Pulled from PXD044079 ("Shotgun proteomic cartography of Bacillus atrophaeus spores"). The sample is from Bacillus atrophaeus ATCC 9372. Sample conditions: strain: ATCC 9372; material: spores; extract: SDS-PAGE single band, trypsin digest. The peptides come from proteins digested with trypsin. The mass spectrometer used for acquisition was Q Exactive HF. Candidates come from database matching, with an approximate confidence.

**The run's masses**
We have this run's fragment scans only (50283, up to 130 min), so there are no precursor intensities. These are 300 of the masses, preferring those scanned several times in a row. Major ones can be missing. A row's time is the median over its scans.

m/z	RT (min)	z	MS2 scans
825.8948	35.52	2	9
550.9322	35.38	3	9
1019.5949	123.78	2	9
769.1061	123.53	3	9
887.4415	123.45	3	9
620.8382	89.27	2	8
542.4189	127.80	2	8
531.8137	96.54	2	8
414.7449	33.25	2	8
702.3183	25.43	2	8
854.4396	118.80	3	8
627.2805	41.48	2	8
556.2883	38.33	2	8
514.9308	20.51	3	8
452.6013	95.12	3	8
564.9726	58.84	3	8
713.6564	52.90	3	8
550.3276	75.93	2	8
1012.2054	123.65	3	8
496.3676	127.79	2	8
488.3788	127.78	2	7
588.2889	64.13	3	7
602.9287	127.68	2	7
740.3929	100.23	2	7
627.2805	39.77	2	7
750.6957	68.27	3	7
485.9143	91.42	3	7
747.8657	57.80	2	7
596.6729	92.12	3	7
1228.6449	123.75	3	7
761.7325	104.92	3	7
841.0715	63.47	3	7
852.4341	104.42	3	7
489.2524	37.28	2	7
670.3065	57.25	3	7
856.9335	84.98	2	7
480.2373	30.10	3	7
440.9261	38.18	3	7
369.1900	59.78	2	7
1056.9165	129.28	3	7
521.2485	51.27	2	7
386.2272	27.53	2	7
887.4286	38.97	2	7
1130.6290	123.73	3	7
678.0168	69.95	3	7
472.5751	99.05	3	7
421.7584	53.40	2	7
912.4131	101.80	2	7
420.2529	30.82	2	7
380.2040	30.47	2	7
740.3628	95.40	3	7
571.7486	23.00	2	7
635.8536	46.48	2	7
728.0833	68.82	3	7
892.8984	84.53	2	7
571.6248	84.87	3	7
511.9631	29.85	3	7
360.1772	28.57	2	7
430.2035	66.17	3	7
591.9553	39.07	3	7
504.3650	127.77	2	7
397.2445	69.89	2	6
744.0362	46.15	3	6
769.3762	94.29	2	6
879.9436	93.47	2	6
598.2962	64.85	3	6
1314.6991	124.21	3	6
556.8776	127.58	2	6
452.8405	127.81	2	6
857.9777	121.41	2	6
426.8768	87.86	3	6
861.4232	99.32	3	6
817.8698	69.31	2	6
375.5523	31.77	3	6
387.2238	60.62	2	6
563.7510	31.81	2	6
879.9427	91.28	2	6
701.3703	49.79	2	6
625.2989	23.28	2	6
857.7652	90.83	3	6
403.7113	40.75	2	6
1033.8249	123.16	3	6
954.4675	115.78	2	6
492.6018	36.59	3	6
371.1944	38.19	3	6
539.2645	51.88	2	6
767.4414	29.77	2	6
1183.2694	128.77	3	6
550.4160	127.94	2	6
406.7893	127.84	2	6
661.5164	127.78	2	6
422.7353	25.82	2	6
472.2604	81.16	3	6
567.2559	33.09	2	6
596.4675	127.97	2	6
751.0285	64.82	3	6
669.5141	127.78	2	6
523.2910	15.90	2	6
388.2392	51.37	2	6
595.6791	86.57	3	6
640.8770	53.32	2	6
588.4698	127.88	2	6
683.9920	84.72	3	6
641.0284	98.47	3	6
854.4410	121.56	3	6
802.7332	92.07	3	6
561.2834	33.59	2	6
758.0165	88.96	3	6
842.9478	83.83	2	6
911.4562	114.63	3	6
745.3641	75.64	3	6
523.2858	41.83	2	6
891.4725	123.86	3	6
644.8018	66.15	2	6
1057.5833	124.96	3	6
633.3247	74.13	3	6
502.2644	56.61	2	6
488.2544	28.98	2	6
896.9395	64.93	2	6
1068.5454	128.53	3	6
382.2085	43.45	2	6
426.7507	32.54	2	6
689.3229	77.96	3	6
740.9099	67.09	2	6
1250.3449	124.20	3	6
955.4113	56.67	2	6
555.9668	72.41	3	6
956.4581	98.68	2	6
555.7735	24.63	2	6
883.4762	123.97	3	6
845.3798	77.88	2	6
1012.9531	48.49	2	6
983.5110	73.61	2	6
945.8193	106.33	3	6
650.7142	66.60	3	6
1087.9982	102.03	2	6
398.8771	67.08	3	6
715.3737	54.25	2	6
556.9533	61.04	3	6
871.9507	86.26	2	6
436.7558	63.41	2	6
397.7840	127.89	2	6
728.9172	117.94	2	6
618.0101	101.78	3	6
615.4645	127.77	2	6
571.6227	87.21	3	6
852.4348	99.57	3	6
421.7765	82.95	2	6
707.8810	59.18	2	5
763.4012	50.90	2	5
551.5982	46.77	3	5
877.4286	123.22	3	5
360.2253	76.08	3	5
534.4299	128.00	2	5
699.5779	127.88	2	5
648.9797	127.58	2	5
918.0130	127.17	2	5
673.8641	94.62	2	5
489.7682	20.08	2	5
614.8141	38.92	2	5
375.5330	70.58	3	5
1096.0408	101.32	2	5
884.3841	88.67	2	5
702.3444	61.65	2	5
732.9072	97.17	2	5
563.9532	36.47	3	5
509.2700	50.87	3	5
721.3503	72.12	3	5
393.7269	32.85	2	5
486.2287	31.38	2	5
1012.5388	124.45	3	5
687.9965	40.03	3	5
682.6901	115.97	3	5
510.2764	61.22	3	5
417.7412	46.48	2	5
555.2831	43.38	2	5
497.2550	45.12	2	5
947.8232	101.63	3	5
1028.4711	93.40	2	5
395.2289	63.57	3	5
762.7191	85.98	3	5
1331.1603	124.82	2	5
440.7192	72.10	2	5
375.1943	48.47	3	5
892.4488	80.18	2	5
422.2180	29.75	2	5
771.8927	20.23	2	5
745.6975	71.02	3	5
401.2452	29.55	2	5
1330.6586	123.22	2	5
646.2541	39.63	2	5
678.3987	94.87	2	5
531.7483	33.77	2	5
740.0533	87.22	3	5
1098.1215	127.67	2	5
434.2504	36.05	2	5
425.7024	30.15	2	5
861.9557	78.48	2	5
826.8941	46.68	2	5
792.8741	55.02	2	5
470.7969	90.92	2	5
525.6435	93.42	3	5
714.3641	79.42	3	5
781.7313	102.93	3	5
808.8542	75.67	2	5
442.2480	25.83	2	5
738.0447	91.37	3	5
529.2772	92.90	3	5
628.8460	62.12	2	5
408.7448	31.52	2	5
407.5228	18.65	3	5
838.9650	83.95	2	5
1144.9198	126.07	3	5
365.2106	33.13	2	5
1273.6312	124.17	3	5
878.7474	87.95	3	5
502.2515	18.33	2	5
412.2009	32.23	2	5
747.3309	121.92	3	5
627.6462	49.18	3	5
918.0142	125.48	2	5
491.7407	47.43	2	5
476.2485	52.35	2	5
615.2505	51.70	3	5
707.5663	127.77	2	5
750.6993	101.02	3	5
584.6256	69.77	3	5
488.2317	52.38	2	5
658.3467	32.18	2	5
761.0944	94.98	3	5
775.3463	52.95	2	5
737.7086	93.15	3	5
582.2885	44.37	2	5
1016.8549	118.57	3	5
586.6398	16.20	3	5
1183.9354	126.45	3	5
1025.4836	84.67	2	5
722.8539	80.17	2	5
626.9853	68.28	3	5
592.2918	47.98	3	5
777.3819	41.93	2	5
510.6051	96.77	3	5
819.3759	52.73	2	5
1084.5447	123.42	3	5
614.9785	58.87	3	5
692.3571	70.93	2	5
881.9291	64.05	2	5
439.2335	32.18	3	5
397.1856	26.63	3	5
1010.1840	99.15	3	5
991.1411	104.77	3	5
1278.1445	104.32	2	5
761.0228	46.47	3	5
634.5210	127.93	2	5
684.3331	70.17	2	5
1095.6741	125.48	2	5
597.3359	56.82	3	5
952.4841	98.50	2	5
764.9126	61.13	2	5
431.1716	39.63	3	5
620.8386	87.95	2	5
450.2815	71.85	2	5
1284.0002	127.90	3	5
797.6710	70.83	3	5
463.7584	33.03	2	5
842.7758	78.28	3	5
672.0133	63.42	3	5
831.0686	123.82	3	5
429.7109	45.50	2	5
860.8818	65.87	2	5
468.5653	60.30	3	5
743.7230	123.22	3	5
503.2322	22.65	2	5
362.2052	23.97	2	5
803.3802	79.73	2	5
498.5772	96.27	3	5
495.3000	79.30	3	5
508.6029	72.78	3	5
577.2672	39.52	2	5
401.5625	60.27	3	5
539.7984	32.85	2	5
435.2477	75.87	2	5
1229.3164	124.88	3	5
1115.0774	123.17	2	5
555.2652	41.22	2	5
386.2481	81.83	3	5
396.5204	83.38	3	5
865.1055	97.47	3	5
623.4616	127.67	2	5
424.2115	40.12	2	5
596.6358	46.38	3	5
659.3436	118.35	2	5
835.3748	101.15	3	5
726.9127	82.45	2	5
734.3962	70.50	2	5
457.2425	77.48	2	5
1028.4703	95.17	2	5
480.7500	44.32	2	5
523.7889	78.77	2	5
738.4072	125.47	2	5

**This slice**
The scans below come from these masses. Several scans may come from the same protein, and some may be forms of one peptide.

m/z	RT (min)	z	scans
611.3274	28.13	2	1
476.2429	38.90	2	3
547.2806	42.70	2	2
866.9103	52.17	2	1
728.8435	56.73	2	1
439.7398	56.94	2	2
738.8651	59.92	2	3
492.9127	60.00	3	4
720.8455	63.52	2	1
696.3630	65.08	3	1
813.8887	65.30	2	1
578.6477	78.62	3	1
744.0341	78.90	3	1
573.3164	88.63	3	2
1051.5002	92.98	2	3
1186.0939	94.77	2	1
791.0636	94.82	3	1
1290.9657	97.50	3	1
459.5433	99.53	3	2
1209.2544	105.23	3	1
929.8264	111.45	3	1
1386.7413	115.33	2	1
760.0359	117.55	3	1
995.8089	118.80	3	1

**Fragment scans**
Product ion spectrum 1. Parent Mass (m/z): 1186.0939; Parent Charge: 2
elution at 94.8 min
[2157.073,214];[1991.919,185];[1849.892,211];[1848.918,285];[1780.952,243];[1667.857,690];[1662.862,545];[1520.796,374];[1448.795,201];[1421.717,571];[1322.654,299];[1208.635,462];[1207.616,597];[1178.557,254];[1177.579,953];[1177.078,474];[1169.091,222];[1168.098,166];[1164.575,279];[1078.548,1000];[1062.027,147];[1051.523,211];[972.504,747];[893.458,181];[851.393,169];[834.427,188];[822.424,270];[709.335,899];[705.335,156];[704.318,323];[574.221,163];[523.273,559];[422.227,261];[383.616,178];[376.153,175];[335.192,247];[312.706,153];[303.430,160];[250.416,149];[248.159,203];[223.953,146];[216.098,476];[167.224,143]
ID: TNPDYLFVVDRGTAIGETSSTK, probability 99%
Protein: Iron-siderophore ABC transporter (Binding lipoprotein) (BATR1942_20615, A0ABM5M4E2)
Fragment ions: 1078.548 y20^2, 1177.579 precursor-NH3^2, 709.335 y7, 972.504 y18^2, 1667.857 y16, 1207.616 y12, 1421.717 y14, 523.273 y5, 1662.862 b15, 216.098 b2, 1177.078 precursor-H2O^2, 1520.796 y15, 704.318 b6, 1322.654 y13, 1848.918 b17, 1164.575 b10, 822.424 y8, 422.227 y4, 335.192 y3, 1780.952 y17, 1051.523 y11, 248.159 y2, 834.427 y16^2, 893.458 y9, 376.153 internal PDY, 851.393 b7, 574.221 b5-NH3

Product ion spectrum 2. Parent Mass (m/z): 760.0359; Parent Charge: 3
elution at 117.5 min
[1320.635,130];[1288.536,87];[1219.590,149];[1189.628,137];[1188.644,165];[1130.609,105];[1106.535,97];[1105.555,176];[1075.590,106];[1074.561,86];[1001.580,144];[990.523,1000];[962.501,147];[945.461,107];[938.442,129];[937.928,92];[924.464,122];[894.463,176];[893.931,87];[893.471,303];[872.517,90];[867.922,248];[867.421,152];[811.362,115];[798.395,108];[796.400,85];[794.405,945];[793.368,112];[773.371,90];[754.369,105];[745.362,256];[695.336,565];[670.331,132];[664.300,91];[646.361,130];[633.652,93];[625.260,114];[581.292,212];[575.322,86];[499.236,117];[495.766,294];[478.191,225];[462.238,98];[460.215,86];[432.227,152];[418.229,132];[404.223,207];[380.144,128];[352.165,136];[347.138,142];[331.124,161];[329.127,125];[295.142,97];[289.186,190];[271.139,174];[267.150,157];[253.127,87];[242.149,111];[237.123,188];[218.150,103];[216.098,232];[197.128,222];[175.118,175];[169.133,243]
ID: AGSMIGFFFTNDPVVNYEAAK, probability 99%
Protein: Glutamate-1-semialdehyde 2,1-aminomutase (hemL, A0ABM5LZJ0)
Fragment ions: 990.523 y9, 794.405 y7, 695.336 y6, 893.471 y8, 495.766 y9^2, 169.133 internal PV-CO, 216.098 b3, 478.191 internal FTND, 197.128 internal PV, 581.292 y5, 289.186 y3, 1105.555 y10, 331.124 internal TND, 267.150 internal FF-CO, 432.227 a5, 1219.590 y11, 347.138 b4, 352.165 internal GFF, 418.229 y4, 1320.635 y12, 329.127 b4-H2O, 499.236 b6-H2O, 793.368 b8-H2O, 218.150 y2, 295.142 internal FF, 460.215 b5

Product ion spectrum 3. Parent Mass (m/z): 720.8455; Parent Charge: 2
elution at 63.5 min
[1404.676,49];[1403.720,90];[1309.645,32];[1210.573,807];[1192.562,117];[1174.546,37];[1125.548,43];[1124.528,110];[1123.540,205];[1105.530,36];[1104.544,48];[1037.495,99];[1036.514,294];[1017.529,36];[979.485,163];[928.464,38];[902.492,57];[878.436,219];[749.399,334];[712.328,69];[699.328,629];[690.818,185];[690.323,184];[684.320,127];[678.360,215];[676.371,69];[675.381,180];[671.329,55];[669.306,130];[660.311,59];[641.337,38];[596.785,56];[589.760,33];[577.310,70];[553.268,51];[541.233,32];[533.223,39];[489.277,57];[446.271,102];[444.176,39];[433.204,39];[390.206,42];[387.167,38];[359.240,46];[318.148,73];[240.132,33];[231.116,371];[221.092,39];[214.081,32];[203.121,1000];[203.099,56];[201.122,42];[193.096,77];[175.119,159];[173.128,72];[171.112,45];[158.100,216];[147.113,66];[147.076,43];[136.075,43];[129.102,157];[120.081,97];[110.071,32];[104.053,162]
ID: MVSSGTEATMSALR, probability 99%
Protein: Glutamate-1-semialdehyde 2,1-aminomutase (hemL, A0ABM5LZJ0)
Fragment ions: 203.121 a2, 1210.573 y12, 231.116 b2, 749.399 y7, 1036.514 y10, 878.436 y8, 678.360 y6, 1123.540 y11, 979.485 y9, 104.053 Imm-M, 175.119 y1, 1192.562 y12-H2O, 446.271 y4, 318.148 b3, 577.310 y5, 712.328 precursor-NH3^2, 596.785 y12-H2O^2, 553.268 y11-H2O^2, 359.240 y3, 387.167 b4-H2O, 1105.530 y11-H2O, 1309.645 y13

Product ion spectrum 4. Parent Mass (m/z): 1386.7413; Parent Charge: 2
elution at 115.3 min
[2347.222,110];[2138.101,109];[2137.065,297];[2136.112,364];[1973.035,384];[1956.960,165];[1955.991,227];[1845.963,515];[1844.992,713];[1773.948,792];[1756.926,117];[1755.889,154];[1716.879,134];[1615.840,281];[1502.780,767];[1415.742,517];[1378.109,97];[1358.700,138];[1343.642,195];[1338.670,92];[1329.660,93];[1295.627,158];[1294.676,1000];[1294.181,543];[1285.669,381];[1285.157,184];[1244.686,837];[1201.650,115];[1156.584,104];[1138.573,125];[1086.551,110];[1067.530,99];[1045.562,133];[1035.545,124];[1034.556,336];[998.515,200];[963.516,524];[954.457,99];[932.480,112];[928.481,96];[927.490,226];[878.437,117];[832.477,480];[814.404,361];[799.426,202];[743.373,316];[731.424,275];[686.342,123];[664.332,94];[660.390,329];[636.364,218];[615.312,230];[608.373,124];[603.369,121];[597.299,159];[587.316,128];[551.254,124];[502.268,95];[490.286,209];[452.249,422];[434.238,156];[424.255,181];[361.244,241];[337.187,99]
ID: IAPSGPIYQAGTLSGNPLAMTAGLETLK via the M+1 peak, probability 99%
Protein: Glutamate-1-semialdehyde 2,1-aminomutase (hemL, A0ABM5LZJ0)
Fragment ions: 1294.676 y26^2 iso1, 1244.686 y12, 1773.948 y18, 1502.780 y15, 1844.992 y19, 1294.181 y26^2, 963.516 y9, 1415.742 y14, 832.477 y8, 452.249 internal PSGPI, 1973.035 y20, 1285.669 y26-NH3^2, 2136.112 y21, 1034.556 y10, 660.390 y6, 743.373 y15-NH3^2, 1615.840 y16, 731.424 y7, 361.244 y3, 615.312 internal PSGPIY, 1955.991 y20-NH3, 927.490 b9, 636.364 b7, 490.286 y4, 799.426 b8, 998.515 b10, 1285.157 y26-H2O^2, 1138.573 b12-H2O, 608.373 a7, 603.369 y5, 1756.926 y18-NH3, 1156.584 b12, 502.268 internal PIYQ

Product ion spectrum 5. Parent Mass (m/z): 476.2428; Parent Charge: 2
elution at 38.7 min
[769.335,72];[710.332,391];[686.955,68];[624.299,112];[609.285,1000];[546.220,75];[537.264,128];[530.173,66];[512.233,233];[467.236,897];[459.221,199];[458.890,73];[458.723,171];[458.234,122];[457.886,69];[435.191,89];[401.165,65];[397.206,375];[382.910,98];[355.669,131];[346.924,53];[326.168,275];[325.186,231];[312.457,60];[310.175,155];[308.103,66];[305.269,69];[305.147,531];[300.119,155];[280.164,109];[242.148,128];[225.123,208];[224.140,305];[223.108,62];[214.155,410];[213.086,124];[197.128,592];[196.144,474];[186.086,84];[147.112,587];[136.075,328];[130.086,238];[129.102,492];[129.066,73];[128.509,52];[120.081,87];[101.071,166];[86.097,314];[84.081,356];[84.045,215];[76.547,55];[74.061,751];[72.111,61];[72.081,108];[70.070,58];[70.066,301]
ID: QLTPDSYK, probability 99%
Protein: Glutamate-1-semialdehyde 2,1-aminomutase (hemL, A0ABM5LZJ0)
Fragment ions: 609.285 y5, 467.236 precursor-H2O^2, 74.061 Imm-T, 147.112 y1, 305.147 y5^2, 129.102 y1-H2O, 214.155 a2, 710.332 y6, 397.206 y3, 84.081 Imm-K-NH3, 136.075 Imm-Y, 86.097 Imm-L/I, 224.140 b2-H2O, 70.066 Imm-P, 326.168 b3-NH3, 130.086 y1-NH3, 512.233 y4, 325.186 b3-H2O, 84.045 Imm-Q-NH3, 225.123 b2-NH3, 101.071 a1, 310.175 y2, 300.119 internal PDS, 355.669 y6^2, 537.264 b5-H2O, 242.148 b2, 213.086 internal PD, 624.299 b6-H2O, 401.165 internal TPDS

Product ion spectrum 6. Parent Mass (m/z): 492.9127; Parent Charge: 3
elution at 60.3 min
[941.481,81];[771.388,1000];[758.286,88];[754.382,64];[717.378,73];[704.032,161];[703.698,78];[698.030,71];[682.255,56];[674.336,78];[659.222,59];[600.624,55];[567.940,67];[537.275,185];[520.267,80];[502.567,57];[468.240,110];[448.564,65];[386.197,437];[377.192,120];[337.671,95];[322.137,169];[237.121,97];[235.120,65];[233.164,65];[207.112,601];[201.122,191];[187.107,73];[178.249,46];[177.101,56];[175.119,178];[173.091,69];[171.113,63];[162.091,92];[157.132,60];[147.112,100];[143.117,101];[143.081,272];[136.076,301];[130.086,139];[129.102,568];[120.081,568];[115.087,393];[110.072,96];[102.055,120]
ID: AAETYGIPHTFNR, probability 99%
Protein: Glutamate-1-semialdehyde 2,1-aminomutase (hemL, A0ABM5LZJ0)
Fragment ions: 771.388 y6, 120.081 Imm-F, 386.197 y6^2, 115.087 a2, 136.076 Imm-Y, 143.081 b2, 537.275 y4, 175.119 y1, 322.137 internal TYG, 102.055 Imm-E, 377.192 y6-H2O^2, 143.117 internal GI-CO, 110.072 Imm-H, 337.671 y5^2, 674.336 y5, 235.120 internal PH, 171.113 internal GI

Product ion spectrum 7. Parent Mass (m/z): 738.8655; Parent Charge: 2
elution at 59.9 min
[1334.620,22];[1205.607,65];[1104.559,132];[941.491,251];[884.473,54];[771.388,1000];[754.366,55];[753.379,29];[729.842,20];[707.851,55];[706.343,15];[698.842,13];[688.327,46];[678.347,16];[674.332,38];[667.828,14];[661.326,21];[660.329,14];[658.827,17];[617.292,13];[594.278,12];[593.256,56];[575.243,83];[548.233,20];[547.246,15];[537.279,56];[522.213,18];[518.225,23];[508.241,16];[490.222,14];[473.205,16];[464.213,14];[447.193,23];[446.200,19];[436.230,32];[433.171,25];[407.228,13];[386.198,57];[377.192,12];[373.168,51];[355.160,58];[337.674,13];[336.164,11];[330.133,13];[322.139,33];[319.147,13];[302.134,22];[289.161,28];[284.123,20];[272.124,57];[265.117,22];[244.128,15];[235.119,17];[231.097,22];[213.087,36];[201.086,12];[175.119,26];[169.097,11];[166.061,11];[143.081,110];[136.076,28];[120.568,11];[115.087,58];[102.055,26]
Same neutral mass as scan 6, at another charge and at about the same time. Shared peaks include that scan's b2, y1, y4, y5, y6 and y6^2.
ID: AAETYGIPHTFNR, probability 99%
Protein: Glutamate-1-semialdehyde 2,1-aminomutase (hemL, A0ABM5LZJ0)
Fragment ions: 771.388 y6, 941.491 y8, 1104.559 y9, 143.081 b2, 575.243 b6-H2O, 1205.607 y10, 355.160 b4-H2O, 115.087 a2, 272.124 b3, 386.198 y6^2, 537.279 y4, 593.256 b6, 754.366 y6-NH3, 884.473 y7, 373.168 b4, 688.327 b7-H2O, 674.332 y5, 213.087 internal ET-H2O, 322.139 internal TYG, 436.230 y3, 753.379 y6-H2O, 289.161 y2, 136.076 Imm-Y, 102.055 Imm-E, 175.119 y1, 518.225 b5-H2O, 265.117 internal TY, 302.134 internal AET, 231.097 internal ET, 284.123 internal AET-H2O, 235.119 internal PH, 658.827 y11-H2O^2, 678.347 a7, 706.343 b7, 244.128 a3, 667.828 y11^2, 201.086 internal AE, 377.192 y6-H2O^2, 336.164 internal PHT

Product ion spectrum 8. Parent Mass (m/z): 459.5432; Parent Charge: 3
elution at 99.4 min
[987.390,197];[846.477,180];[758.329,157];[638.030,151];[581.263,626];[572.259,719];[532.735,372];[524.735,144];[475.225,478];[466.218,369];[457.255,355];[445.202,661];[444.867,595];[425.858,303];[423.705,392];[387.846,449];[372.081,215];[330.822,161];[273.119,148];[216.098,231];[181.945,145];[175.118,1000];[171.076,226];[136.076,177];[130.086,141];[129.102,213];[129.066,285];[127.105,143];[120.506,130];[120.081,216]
ID: TNPDYLFVVDR + a calcium ion in place of two protons (+37.947 Da) (site open), probability 40%
Protein: Iron-siderophore ABC transporter (Binding lipoprotein) (BATR1942_20615, A0ABM5M4E2), if the peptide is right
Fragment ions: 175.118 y1, 572.259 y9-H2O^2, 581.263 y9^2, 475.225 y7^2, 387.846 y9^3, 532.735 y8^2, 466.218 y7-H2O^2, 425.858 y10^3, 216.098 b2, 120.081 Imm-F, 136.076 Imm-Y

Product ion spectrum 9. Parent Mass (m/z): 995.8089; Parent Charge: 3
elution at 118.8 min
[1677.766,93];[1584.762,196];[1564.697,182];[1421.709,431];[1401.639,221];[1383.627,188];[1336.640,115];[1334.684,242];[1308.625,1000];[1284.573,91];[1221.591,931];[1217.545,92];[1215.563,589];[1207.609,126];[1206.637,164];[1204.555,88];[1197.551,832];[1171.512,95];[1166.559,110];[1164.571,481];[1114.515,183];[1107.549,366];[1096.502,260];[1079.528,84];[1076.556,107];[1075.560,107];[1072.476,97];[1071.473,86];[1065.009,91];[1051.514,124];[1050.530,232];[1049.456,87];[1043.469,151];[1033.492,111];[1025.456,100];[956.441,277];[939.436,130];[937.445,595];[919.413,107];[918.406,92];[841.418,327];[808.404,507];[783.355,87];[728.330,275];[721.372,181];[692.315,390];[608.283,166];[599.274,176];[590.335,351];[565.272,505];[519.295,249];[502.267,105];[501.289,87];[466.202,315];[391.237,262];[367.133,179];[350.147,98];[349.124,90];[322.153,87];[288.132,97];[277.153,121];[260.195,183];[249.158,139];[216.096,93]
ID: NDHVVYLDSATWYLSGGGLESMAQMIK, probability 99%
Protein: Iron-siderophore ABC transporter (Binding lipoprotein) (BATR1942_20615, A0ABM5M4E2)
Fragment ions: 1308.625 y13, 1221.591 y12, 1197.551 b11-H2O, 937.445 y8, 1215.563 b11, 808.404 y7, 565.272 b5, 1164.571 y11, 1421.709 y14, 692.315 b12-H2O^2, 1107.549 y10, 590.335 y5, 841.418 b7, 466.202 b4, 956.441 b8, 728.330 b6, 391.237 y3, 1096.502 b10-H2O, 519.295 y4, 1050.530 y9, 1401.639 b12, 1584.762 y15, 1383.627 b12-H2O, 260.195 y2, 1114.515 b10, 1564.697 b13, 721.372 y6, 367.133 b3, 599.274 b11-H2O^2, 608.283 b11^2, 1043.469 b9, 249.158 internal YL-CO, 277.153 internal YL, 1033.492 y9-NH3, 502.267 y4-NH3, 1025.456 b9-H2O, 350.147 internal WY, 288.132 internal TW, 349.124 b3-H2O, 1204.555 y12-NH3, 322.153 internal WY-CO

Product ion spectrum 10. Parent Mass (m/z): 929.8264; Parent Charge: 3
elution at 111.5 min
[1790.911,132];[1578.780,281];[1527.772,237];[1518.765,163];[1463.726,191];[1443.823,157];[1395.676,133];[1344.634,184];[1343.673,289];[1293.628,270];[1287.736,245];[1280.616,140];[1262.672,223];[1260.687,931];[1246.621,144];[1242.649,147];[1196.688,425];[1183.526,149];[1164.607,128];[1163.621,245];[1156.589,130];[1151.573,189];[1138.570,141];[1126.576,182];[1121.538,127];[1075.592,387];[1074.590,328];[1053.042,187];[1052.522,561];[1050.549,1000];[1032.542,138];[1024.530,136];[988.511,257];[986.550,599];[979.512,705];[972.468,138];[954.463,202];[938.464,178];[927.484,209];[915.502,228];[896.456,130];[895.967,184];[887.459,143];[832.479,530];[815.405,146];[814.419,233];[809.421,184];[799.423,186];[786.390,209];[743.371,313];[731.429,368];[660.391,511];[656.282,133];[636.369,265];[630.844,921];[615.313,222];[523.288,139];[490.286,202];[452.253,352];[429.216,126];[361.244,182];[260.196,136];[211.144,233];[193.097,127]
ID: IAPSGPIYQAGTLSGNPLAM(ox)TAGLETLK, probability 99%
Protein: Glutamate-1-semialdehyde 2,1-aminomutase (hemL, A0ABM5LZJ0)
Fragment ions: 1050.549 y10, 1260.687 y12, 630.844 y12^2, 979.512 y9, 986.550 y10-CH4SO, 832.479 y8, 660.391 y6, 1196.688 y12-CH4SO, 731.429 y7, 636.369 b7, 1163.621 y11, 1527.772 b16, 211.144 internal PI, 615.313 internal PSGPIY, 927.484 b9, 490.286 y4, 799.423 b8, 361.244 y3, 1518.765 y15, 1138.570 b12-H2O, 523.288 b6, 1032.542 y10-H2O, 260.196 y2, 1790.911 b19-H2O, 1156.589 b12, 429.216 internal PLAM(ox)

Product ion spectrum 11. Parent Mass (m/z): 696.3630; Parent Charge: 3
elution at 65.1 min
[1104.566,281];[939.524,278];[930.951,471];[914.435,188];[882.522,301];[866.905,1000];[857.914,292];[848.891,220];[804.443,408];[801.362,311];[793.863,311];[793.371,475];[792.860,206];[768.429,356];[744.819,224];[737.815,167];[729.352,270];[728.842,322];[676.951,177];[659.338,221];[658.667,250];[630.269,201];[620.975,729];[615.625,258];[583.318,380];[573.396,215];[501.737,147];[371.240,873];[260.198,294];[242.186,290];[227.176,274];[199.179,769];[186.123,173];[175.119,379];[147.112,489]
ID: ILKFEGC(cam)YHGHGDSLLIK, probability 99%
Protein: Glutamate-1-semialdehyde 2,1-aminomutase (hemL, A0ABM5LZJ0)
Fragment ions: 866.905 y15^2, 199.179 a2, 620.975 y16^3, 147.112 y1, 793.371 y14^2, 930.951 y16^2, 728.842 y13^2, 801.362 b14^2, 260.198 y2, 857.914 b15^2, 242.186 y2-H2O, 939.524 y9, 227.176 b2, 658.667 y17^3, 848.891 b15-H2O^2, 573.396 y5, 792.860 b14-NH3^2, 914.435 b16^2

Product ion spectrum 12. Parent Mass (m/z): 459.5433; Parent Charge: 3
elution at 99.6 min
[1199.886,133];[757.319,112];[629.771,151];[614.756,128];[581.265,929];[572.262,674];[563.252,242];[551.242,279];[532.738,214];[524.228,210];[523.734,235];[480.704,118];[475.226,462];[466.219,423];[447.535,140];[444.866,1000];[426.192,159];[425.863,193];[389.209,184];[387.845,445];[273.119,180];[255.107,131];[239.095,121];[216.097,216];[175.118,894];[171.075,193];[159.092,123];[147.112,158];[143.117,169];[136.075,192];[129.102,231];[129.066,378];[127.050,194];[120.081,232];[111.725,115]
ID: TNPDYLFVVDR and a calcium ion in place of two protons (+37.947 Da), position not fixed by the fragments, probability 40%
Protein: Iron-siderophore ABC transporter (Binding lipoprotein) (BATR1942_20615, A0ABM5M4E2), if the peptide is right
Fragment ions: 581.265 y9^2, 175.118 y1, 572.262 y9-H2O^2, 475.226 y7^2, 387.845 y9^3, 466.219 y7-H2O^2, 523.734 y8-H2O^2, 120.081 Imm-F, 216.097 b2, 532.738 y8^2, 524.228 y8-NH3^2, 136.075 Imm-Y, 629.771 y10-NH3^2, 255.107 y4-NH3^2

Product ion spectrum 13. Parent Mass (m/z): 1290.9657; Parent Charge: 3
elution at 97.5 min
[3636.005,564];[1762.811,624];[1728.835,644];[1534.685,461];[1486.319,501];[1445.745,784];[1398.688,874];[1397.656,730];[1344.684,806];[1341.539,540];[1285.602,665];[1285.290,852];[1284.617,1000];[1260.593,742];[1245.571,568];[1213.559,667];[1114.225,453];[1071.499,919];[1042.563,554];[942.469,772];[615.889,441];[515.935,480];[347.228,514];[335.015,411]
ID: SRYGLIHDVFGVTPADQNIEASTHGQSVSYEYISK via the M+2 peak, probability 50%
Protein: Iron-siderophore ABC transporter (Binding lipoprotein) (BATR1942_20615, A0ABM5M4E2), if the peptide is right
Fragment ions: 1284.617 precursor-NH3^3, 1344.684 b12, 1445.745 b13, 942.469 b8, 1260.593 y11, 1397.656 y12, 1728.835 b16, 347.228 y3

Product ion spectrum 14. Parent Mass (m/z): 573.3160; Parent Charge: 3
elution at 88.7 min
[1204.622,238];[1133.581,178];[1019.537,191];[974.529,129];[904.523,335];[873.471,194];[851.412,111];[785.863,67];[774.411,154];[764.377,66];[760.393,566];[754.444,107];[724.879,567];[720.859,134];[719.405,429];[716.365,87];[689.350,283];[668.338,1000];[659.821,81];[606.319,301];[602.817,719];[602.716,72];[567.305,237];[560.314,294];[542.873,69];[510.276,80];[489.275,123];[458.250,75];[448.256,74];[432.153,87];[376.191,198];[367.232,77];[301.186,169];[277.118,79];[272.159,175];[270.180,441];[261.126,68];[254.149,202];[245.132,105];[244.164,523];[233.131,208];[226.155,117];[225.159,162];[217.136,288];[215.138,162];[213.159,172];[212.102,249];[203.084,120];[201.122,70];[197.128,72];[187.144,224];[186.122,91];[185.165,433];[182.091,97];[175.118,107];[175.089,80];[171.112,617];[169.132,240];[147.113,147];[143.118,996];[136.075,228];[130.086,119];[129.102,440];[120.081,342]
ID: GLVIMANDGKISAFGPK, probability 99%
Protein: Iron-siderophore ABC transporter (Binding lipoprotein) (BATR1942_20615, A0ABM5M4E2)
Fragment ions: 668.338 y13^2, 143.118 a2, 602.817 y12^2, 171.112 b2, 724.879 y14^2, 244.164 y2, 270.180 b3, 129.102 y1-H2O, 185.165 internal LV-CO, 719.405 y7, 120.081 Imm-F, 904.523 y9, 606.319 y6, 217.136 internal IM-CO, 1204.622 y12, 567.305 y11^2, 254.149 internal ISA-H2O, 1019.537 y10, 1133.581 y11, 272.159 internal ISA, 213.159 internal LV, 301.186 y3, 774.411 y15^2, 147.113 y1, 203.084 internal MA, 130.086 y1-NH3, 226.155 y2-H2O, 245.132 internal IM, 186.122 internal GK, 432.153 internal MAND, 716.365 y14-NH3^2, 659.821 y13-NH3^2, 510.276 y10^2, 175.089 internal MA-CO, 448.256 y4, 201.122 internal IS

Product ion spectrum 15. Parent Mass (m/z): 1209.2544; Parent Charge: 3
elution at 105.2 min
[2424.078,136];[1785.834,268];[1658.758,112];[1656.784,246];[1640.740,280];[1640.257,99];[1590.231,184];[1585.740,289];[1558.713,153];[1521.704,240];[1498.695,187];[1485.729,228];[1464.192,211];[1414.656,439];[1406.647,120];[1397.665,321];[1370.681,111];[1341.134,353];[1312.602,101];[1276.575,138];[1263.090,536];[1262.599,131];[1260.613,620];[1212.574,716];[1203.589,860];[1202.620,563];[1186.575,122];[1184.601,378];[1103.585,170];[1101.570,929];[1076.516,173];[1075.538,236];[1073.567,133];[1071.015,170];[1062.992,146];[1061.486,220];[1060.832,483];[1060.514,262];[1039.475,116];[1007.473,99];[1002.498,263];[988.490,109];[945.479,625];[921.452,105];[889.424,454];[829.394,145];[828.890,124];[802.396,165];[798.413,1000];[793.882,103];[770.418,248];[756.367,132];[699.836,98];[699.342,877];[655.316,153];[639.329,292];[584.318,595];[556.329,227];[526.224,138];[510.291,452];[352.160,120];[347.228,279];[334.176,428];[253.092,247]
ID: YGLIHDVFGVTPADQNIEASTHGQSVSYEYISK, probability 99%
Protein: Iron-siderophore ABC transporter (Binding lipoprotein) (BATR1942_20615, A0ABM5M4E2)
Fragment ions: 798.413 b7, 1101.570 b10, 699.342 b6, 1203.589 y10, 1212.574 y22^2, 945.479 b8, 1260.613 y11, 584.318 b5, 1202.620 b11, 1263.090 y23^2, 889.424 y7, 510.291 y4, 1414.656 y26^2, 334.176 b3, 1184.601 b11-H2O, 1341.134 y25^2, 1397.665 y12, 639.329 y5, 1585.740 y14, 347.228 y3, 1785.834 y16, 1002.498 b9, 770.418 a7, 253.092 internal HD, 1656.784 y15, 1521.704 y28^2, 1075.538 y9, 1485.729 b14, 1464.192 y27^2, 1498.695 y13, 1590.231 y29^2, 1071.015 y19^2, 802.396 y6, 1558.713 b29^2, 829.394 y15^2 iso1, 526.224 internal PADQN, 828.890 y15^2, 1186.575 y10-NH3, 352.160 internal HDV, 988.490 y8, 1312.602 y24^2, 1640.257 b30^2

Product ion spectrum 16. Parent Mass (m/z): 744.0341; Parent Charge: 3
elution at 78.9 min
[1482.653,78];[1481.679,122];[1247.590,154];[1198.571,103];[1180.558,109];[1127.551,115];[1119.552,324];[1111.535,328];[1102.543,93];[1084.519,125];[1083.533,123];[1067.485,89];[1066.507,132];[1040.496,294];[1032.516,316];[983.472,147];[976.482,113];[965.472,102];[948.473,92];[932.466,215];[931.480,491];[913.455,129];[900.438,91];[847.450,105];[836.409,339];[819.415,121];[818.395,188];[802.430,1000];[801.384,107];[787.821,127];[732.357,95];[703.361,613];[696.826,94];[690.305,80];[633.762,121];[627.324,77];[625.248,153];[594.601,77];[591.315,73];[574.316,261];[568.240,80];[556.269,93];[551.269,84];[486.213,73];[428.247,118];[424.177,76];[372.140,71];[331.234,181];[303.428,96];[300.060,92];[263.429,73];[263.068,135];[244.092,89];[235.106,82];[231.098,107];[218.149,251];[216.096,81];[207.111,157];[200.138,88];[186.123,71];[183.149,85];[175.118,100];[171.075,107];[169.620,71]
ID: KVAEYGTSFGASTEVENELAK, probability 99%
Protein: Glutamate-1-semialdehyde 2,1-aminomutase (hemL, A0ABM5LZJ0)
Fragment ions: 802.430 y7, 703.361 y6, 931.480 y8, 836.409 b8, 1111.535 b11, 1119.552 y10, 1032.516 y9, 1040.496 b10, 574.316 y5, 218.149 y2, 818.395 b8-H2O, 331.234 y3, 207.111 internal SF-CO, 1247.590 y12, 983.472 b9, 913.455 y8-H2O, 1481.679 y14, 428.247 b4, 1180.558 b12-H2O, 231.098 internal TE, 1198.571 b12, 965.472 b9-H2O, 732.357 b7-NH3, 556.269 b11^2, 1102.543 y10-NH3, 244.092 internal EN, 200.138 y2-H2O, 551.269 y10-H2O^2, 235.106 internal SF, 216.096 internal GAS, 486.213 internal ENEL, 591.315 b5

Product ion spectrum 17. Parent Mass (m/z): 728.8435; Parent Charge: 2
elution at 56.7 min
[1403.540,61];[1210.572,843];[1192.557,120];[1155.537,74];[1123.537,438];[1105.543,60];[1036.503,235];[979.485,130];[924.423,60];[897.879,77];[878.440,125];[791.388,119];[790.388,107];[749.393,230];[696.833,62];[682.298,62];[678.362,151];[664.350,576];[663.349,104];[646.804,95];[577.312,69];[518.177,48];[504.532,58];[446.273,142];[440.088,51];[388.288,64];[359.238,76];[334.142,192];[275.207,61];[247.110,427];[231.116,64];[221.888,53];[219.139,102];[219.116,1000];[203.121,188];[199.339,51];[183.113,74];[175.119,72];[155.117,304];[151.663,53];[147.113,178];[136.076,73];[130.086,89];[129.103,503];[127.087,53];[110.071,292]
Compared with scan 3, this peptide measures about 16.00 Da heavier. The peaks in common include that scan's y5, y6, y7, y8, y9, y10, y11 and y12. Moved by the same mass: scan 3's b2 to 247.110, b3 to 334.142.
ID: M(ox)VSSGTEATMSALR, probability 99%
Protein: Glutamate-1-semialdehyde 2,1-aminomutase (hemL, A0ABM5LZJ0)
Fragment ions: 219.116 a2, 1210.572 y12, 1123.537 y11, 247.110 b2, 1036.503 y10, 749.393 y7, 334.142 b3, 678.362 y6, 446.273 y4, 979.485 y9, 878.440 y8, 1192.557 y12-H2O, 646.804 y13-NH3^2, 359.238 y3, 183.113 b2-CH4SO, 175.119 y1, 577.312 y5

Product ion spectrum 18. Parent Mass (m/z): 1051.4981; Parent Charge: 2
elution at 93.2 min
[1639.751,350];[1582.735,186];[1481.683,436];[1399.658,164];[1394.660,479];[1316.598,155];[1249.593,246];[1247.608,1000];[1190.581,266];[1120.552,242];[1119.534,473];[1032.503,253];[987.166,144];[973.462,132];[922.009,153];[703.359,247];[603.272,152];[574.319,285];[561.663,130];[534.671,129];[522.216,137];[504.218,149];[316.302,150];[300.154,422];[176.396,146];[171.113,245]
Against scan 16, this peptide measures about 128.10 Da lighter. Shared peaks include scan 16's y5, y6, y9, y10, y12 and y14. Shifted by that mass: that scan's b4 to 300.154 (b3 here).
ID: VAEYGTSFGASTEVENELAK, probability 99%
Protein: Glutamate-1-semialdehyde 2,1-aminomutase (hemL, A0ABM5LZJ0)
Fragment ions: 1247.608 y12, 1394.660 y13, 1119.534 y10, 1481.683 y14, 300.154 b3, 1639.751 y16, 574.319 y5, 1190.581 y11, 1032.503 y9, 703.359 y6, 171.113 b2, 1582.735 y15, 1399.658 b14, 603.272 b6-H2O

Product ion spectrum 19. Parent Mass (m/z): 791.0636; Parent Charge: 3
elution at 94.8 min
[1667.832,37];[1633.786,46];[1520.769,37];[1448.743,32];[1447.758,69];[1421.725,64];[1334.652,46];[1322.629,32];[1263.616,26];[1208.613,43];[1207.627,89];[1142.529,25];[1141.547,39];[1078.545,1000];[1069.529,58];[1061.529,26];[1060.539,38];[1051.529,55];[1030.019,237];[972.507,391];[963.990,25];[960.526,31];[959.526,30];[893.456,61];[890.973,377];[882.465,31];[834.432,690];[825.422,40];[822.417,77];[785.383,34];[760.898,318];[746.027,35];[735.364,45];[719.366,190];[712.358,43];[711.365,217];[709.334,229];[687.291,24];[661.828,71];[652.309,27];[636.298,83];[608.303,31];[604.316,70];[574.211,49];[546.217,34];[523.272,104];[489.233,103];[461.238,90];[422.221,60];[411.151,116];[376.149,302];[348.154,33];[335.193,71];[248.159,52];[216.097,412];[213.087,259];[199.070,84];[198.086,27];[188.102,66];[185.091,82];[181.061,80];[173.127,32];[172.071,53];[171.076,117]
Same neutral mass as scan 1, in a different charge state and at about the same time. Recurring here: that scan's y8, y9, y11, y12, y14, y16^2, y18^2 and y20^2.
ID: TNPDYLFVVDRGTAIGETSSTK, probability 99%
Protein: Iron-siderophore ABC transporter (Binding lipoprotein) (BATR1942_20615, A0ABM5M4E2)
Fragment ions: 1078.545 y20^2, 834.432 y16^2, 216.097 b2, 972.507 y18^2, 890.973 y17^2, 760.898 y15^2, 376.149 internal PDY, 213.087 internal PD, 1030.019 y19^2, 709.334 y7, 711.365 y14^2, 719.366 y20^3, 411.151 b4-NH3, 523.272 y5, 489.233 internal PDYL, 461.238 internal FVVD, 1207.627 y12, 199.070 b2-NH3, 636.298 internal PDYLF, 185.091 internal PD-CO, 822.417 y8, 335.193 y3, 661.828 y13^2, 604.316 y12^2, 188.102 a2, 1421.725 y14, 893.456 y9, 422.221 y4, 1069.529 y20-H2O^2, 1051.529 y11, 248.159 y2, 574.211 b5-NH3, 735.364 internal PDYLFV, 825.422 y16-H2O^2, 785.383 precursor-NH3^3, 882.465 y17-NH3^2, 652.309 y6, 198.086 b2-H2O, 963.990 y18-NH3^2, 687.291 b6-NH3

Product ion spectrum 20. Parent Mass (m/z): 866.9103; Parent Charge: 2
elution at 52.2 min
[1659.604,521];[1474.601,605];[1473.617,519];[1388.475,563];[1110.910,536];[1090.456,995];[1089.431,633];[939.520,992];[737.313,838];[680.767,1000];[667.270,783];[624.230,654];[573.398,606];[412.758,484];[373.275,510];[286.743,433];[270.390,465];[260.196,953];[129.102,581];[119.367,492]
Against scan 11, this peptide measures about 354.26 Da lighter. The peaks in common include scan 11's y2, y5 and y9. Moved by the same mass, divided by the ion's charge: scan 11's b14^2 to 624.230 (b11^2 here), b15^2 to 680.767 (b12^2 here), b16^2 to 737.313 (b13^2 here).
ID: FEGC(cam)YHGHGDSLLIK, probability 90%
Protein: Glutamate-1-semialdehyde 2,1-aminomutase (hemL, A0ABM5LZJ0)
Fragment ions: 680.767 b12^2, 939.520 y9, 260.196 y2, 737.313 b13^2, 624.230 b11^2, 573.398 y5, 129.102 y1-H2O, 1473.617 b13, 373.275 y3

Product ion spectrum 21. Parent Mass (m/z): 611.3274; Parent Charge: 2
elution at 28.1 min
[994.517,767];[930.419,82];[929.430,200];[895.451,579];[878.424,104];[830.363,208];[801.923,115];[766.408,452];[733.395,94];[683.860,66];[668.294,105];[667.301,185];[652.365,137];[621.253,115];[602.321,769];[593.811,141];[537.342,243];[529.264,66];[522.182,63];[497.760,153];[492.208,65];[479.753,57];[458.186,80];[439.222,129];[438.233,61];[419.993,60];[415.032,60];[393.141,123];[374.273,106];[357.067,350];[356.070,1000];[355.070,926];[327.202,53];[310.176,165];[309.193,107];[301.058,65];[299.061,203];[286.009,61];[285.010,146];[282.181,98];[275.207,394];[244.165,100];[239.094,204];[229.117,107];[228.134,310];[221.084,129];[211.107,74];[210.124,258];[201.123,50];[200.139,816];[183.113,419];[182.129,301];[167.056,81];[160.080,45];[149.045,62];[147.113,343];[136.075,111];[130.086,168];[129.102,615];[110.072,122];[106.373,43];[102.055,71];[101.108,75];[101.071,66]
ID: QVVENDYVKK, probability 99%
Protein: Iron-siderophore ABC transporter (Binding lipoprotein) (BATR1942_20615, A0ABM5M4E2)
Fragment ions: 200.139 a2, 602.321 precursor-H2O^2, 994.517 y8, 129.102 y1-H2O, 895.451 y7, 766.408 y6, 275.207 y2, 147.113 y1, 228.134 b2, 210.124 b2-H2O, 537.342 y4, 830.363 b7-H2O, 929.430 b8-H2O, 667.301 b6-H2O, 130.086 y1-NH3, 310.176 b3-NH3, 497.760 y8^2, 652.365 y5, 439.222 b4-NH3, 393.141 internal NDY, 136.075 Imm-Y, 229.117 internal VE, 309.193 b3-H2O, 374.273 y3, 668.294 b6-NH3, 878.424 y7-NH3, 930.419 b8-NH3, 458.186 internal VEND, 101.108 Imm-K, 211.107 b2-NH3, 102.055 Imm-E, 101.071 a1, 529.264 b9-H2O^2, 492.208 internal NDYV, 522.182 internal ENDY, 438.233 b4-H2O, 327.202 b3, 201.123 internal VE-CO

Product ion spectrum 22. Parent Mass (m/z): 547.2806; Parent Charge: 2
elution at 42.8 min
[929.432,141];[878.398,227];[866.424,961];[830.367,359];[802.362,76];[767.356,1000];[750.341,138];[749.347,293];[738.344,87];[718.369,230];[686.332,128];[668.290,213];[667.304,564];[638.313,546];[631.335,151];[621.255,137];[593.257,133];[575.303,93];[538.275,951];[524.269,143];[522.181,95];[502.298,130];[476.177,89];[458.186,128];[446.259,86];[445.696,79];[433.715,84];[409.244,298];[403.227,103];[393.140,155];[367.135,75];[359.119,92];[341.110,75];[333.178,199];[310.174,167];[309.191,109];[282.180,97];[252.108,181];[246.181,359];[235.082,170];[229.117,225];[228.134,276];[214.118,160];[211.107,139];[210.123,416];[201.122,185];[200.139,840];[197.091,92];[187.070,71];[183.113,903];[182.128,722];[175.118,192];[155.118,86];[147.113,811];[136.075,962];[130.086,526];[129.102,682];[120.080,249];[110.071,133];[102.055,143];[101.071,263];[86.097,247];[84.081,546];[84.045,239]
Relative to scan 21, the neutral mass is about 128.09 Da lighter. Recurring here: that scan's b2 and y1. Moved by the same mass: scan 21's y3 to 246.181 (y2 here), y4 to 409.244 (y3 here), y5 to 524.269 (y4 here), y6 to 638.313 (y5 here), y7 to 767.356 (y6 here).
ID: QVVENDYVK, probability 99%
Protein: Iron-siderophore ABC transporter (Binding lipoprotein) (BATR1942_20615, A0ABM5M4E2)
Fragment ions: 767.356 y6, 136.075 Imm-Y, 866.424 y7, 538.275 precursor-H2O^2, 200.139 a2, 147.113 y1, 129.102 y1-H2O, 667.304 b6-H2O, 638.313 y5, 84.081 Imm-K-NH3, 130.086 y1-NH3, 210.123 b2-H2O, 830.367 b7-H2O, 246.181 y2, 409.244 y3, 749.347 y6-H2O, 228.134 b2, 101.071 a1, 84.045 Imm-E-H2O, 229.117 internal VE, 668.290 b6-NH3, 201.122 internal VE-CO, 310.174 b3-NH3, 393.140 internal NDY, 102.055 Imm-E, 524.269 y4, 929.432 b8-H2O, 211.107 b2-NH3, 458.186 internal VEND, 309.191 b3-H2O, 522.181 internal ENDY, 359.119 internal END, 433.715 y7^2, 341.110 internal END-H2O
Likely co-fragmented peptide: NHDKEFYQEIGEK (3+), giving 252.108 b2, 333.178 y3, 367.135 b3, 446.259 y4, 575.303 y5

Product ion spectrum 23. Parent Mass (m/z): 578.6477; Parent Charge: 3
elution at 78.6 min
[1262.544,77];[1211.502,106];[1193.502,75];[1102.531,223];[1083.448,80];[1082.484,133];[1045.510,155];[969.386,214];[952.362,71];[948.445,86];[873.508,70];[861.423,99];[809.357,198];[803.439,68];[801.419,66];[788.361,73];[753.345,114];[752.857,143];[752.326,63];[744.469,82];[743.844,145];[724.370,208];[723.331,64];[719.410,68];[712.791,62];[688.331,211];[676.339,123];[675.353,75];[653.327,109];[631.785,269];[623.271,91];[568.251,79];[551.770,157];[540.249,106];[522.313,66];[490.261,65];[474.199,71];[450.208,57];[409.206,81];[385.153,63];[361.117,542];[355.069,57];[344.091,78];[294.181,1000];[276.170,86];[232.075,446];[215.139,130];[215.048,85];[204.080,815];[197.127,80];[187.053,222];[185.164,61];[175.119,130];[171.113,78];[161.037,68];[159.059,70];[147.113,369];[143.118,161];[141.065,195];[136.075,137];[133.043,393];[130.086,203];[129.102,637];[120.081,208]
Compared with scan 14, the neutral mass is about 16.00 Da heavier. The peaks in common include that scan's b2, y1 and y7. Moved by the same mass, divided by the ion's charge: that scan's y13^2 to 676.339.
ID: GLVIM(ox)ANDGKISAFGPK, probability 90%
Protein: Iron-siderophore ABC transporter (Binding lipoprotein) (BATR1942_20615, A0ABM5M4E2)
Fragment ions: 129.102 y1-H2O, 147.113 y1, 120.081 Imm-F, 724.370 y14-NH3^2, 130.086 y1-NH3, 143.118 a2, 676.339 y13^2, 171.113 b2, 719.410 y7
Likely co-fragmented peptide: C(cam)AELC(cam)GPSHALMDFK (3+), giving 232.075 b2, 294.181 y2, 361.117 b3, 409.206 y3, 474.199 b4, 540.249 y4, 861.423 y7, 1045.510 y9, 1102.531 y10

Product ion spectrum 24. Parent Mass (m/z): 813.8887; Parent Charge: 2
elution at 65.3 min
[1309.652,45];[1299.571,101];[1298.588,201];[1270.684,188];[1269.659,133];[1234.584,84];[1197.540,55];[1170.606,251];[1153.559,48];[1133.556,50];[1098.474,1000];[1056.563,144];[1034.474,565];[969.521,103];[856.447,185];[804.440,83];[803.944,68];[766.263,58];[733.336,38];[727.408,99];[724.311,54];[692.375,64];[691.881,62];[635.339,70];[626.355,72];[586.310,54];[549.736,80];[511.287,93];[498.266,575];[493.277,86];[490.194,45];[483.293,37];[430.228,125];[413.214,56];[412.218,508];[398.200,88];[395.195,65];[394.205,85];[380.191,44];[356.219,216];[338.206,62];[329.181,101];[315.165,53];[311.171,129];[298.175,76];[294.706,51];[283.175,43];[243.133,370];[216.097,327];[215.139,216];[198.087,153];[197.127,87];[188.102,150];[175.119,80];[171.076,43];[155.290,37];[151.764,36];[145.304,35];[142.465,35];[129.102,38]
ID: NTITVPYNDM(ox)ESVK, probability 90%
Protein: Glutamate-1-semialdehyde 2,1-aminomutase (hemL, A0ABM5LZJ0)
Fragment ions: 1098.474 y9, 1034.474 y9-CH4SO, 412.218 b4-H2O, 216.097 b2, 1298.588 y11, 198.087 b2-H2O, 188.102 a2, 311.171 b3-H2O, 430.228 b4, 329.181 b3, 511.287 b5-H2O, 1234.584 y11-CH4SO, 549.736 y9^2, 298.175 internal TVP, 766.263 internal PYNDM(ox)E, 1197.540 y10, 724.311 y6, 490.194 internal PYND, 129.102 y1-H2O
Likely co-fragmented peptide: ELIVNSIETKPPER (2+), giving 175.119 y1, 243.133 b2, 356.219 b3, 498.266 y4, 626.355 y5, 727.408 y6, 856.447 y7, 1056.563 y9, 1170.606 y10

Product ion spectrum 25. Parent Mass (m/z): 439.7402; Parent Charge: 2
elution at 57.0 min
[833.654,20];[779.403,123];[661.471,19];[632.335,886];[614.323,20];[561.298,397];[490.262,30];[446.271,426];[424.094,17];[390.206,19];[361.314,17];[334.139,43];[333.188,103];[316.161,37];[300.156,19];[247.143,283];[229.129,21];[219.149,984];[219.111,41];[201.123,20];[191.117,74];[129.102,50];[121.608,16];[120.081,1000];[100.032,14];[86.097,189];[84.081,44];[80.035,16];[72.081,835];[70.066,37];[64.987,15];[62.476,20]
ID: VFADISRA, probability 99%
Protein: Glutamate-1-semialdehyde 2,1-aminomutase (hemL, A0ABM5LZJ0)
Fragment ions: 120.081 Imm-F, 219.149 a2, 632.335 y6, 72.081 Imm-V, 446.271 y4, 561.298 y5, 247.143 b2, 86.097 Imm-L/I, 779.403 y7, 333.188 y3, 191.117 internal FA-CO, 334.139 internal FAD, 219.111 internal FA, 316.161 y3-NH3, 229.129 y2-NH3, 614.323 y6-H2O, 201.123 internal IS, 300.156 internal ADI, 390.206 y7^2

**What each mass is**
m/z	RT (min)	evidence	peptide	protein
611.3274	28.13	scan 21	QVVENDYVKK	Iron-siderophore ABC transporter (Binding lipoprotein) (A0ABM5M4E2)
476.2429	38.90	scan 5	QLTPDSYK	hemL
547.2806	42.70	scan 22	QVVENDYVK	Iron-siderophore ABC transporter (Binding lipoprotein) (A0ABM5M4E2)
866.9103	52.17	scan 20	FEGC(cam)YHGHGDSLLIK	hemL
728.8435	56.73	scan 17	M(ox)VSSGTEATMSALR	hemL
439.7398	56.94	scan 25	VFADISRA	hemL
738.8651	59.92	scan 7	AAETYGIPHTFNR	hemL
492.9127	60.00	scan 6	AAETYGIPHTFNR	hemL
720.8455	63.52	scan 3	MVSSGTEATMSALR	hemL
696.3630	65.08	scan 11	ILKFEGC(cam)YHGHGDSLLIK	hemL
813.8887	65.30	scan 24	NTITVPYNDM(ox)ESVK	hemL
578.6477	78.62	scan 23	GLVIM(ox)ANDGKISAFGPK	Iron-siderophore ABC transporter (Binding lipoprotein) (A0ABM5M4E2)
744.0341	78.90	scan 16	KVAEYGTSFGASTEVENELAK	hemL
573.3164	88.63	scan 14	GLVIMANDGKISAFGPK	Iron-siderophore ABC transporter (Binding lipoprotein) (A0ABM5M4E2)
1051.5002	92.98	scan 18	VAEYGTSFGASTEVENELAK	hemL
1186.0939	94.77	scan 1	TNPDYLFVVDRGTAIGETSSTK	Iron-siderophore ABC transporter (Binding lipoprotein) (A0ABM5M4E2)
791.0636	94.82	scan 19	TNPDYLFVVDRGTAIGETSSTK	Iron-siderophore ABC transporter (Binding lipoprotein) (A0ABM5M4E2)
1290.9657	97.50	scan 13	SRYGLIHDVFGVTPADQNIEASTHGQSVSYEYISK via the M+2 peak (uncertain)	Iron-siderophore ABC transporter (Binding lipoprotein) (A0ABM5M4E2), if the peptide is right
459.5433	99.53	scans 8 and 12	TNPDYLFVVDR, carrying a calcium ion in place of two protons (+37.947 Da) at an undetermined site (only a guess)	Iron-siderophore ABC transporter (Binding lipoprotein) (A0ABM5M4E2), if the peptide is right
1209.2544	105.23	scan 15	YGLIHDVFGVTPADQNIEASTHGQSVSYEYISK	Iron-siderophore ABC transporter (Binding lipoprotein) (A0ABM5M4E2)
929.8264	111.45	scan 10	IAPSGPIYQAGTLSGNPLAM(ox)TAGLETLK	hemL
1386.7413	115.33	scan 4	IAPSGPIYQAGTLSGNPLAMTAGLETLK via the M+1 peak	hemL
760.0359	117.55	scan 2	AGSMIGFFFTNDPVVNYEAAK	hemL
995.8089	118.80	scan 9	NDHVVYLDSATWYLSGGGLESMAQMIK	Iron-siderophore ABC transporter (Binding lipoprotein) (A0ABM5M4E2)

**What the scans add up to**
- Scans 1, 9, 14, 15, 19, 21, 22 and 23: 6 peptides of Iron-siderophore ABC transporter (Binding lipoprotein) (BATR1942_20615, A0ABM5M4E2). These scans cover residues 194-210, 213-277 and 283-309 of its 317 residues. Scans 8, 12 and 13 may belong here too.
- Scans 2, 3, 4, 5, 6, 7, 10, 11, 16, 17, 18, 20, 24 and 25: 11 peptides of Glutamate-1-semialdehyde 2,1-aminomutase (hemL, A0ABM5LZJ0). These scans cover residues 80-100, 114-127, 138-155, 178-191, 289-324, 340-373 and 423-430 of its 430 residues.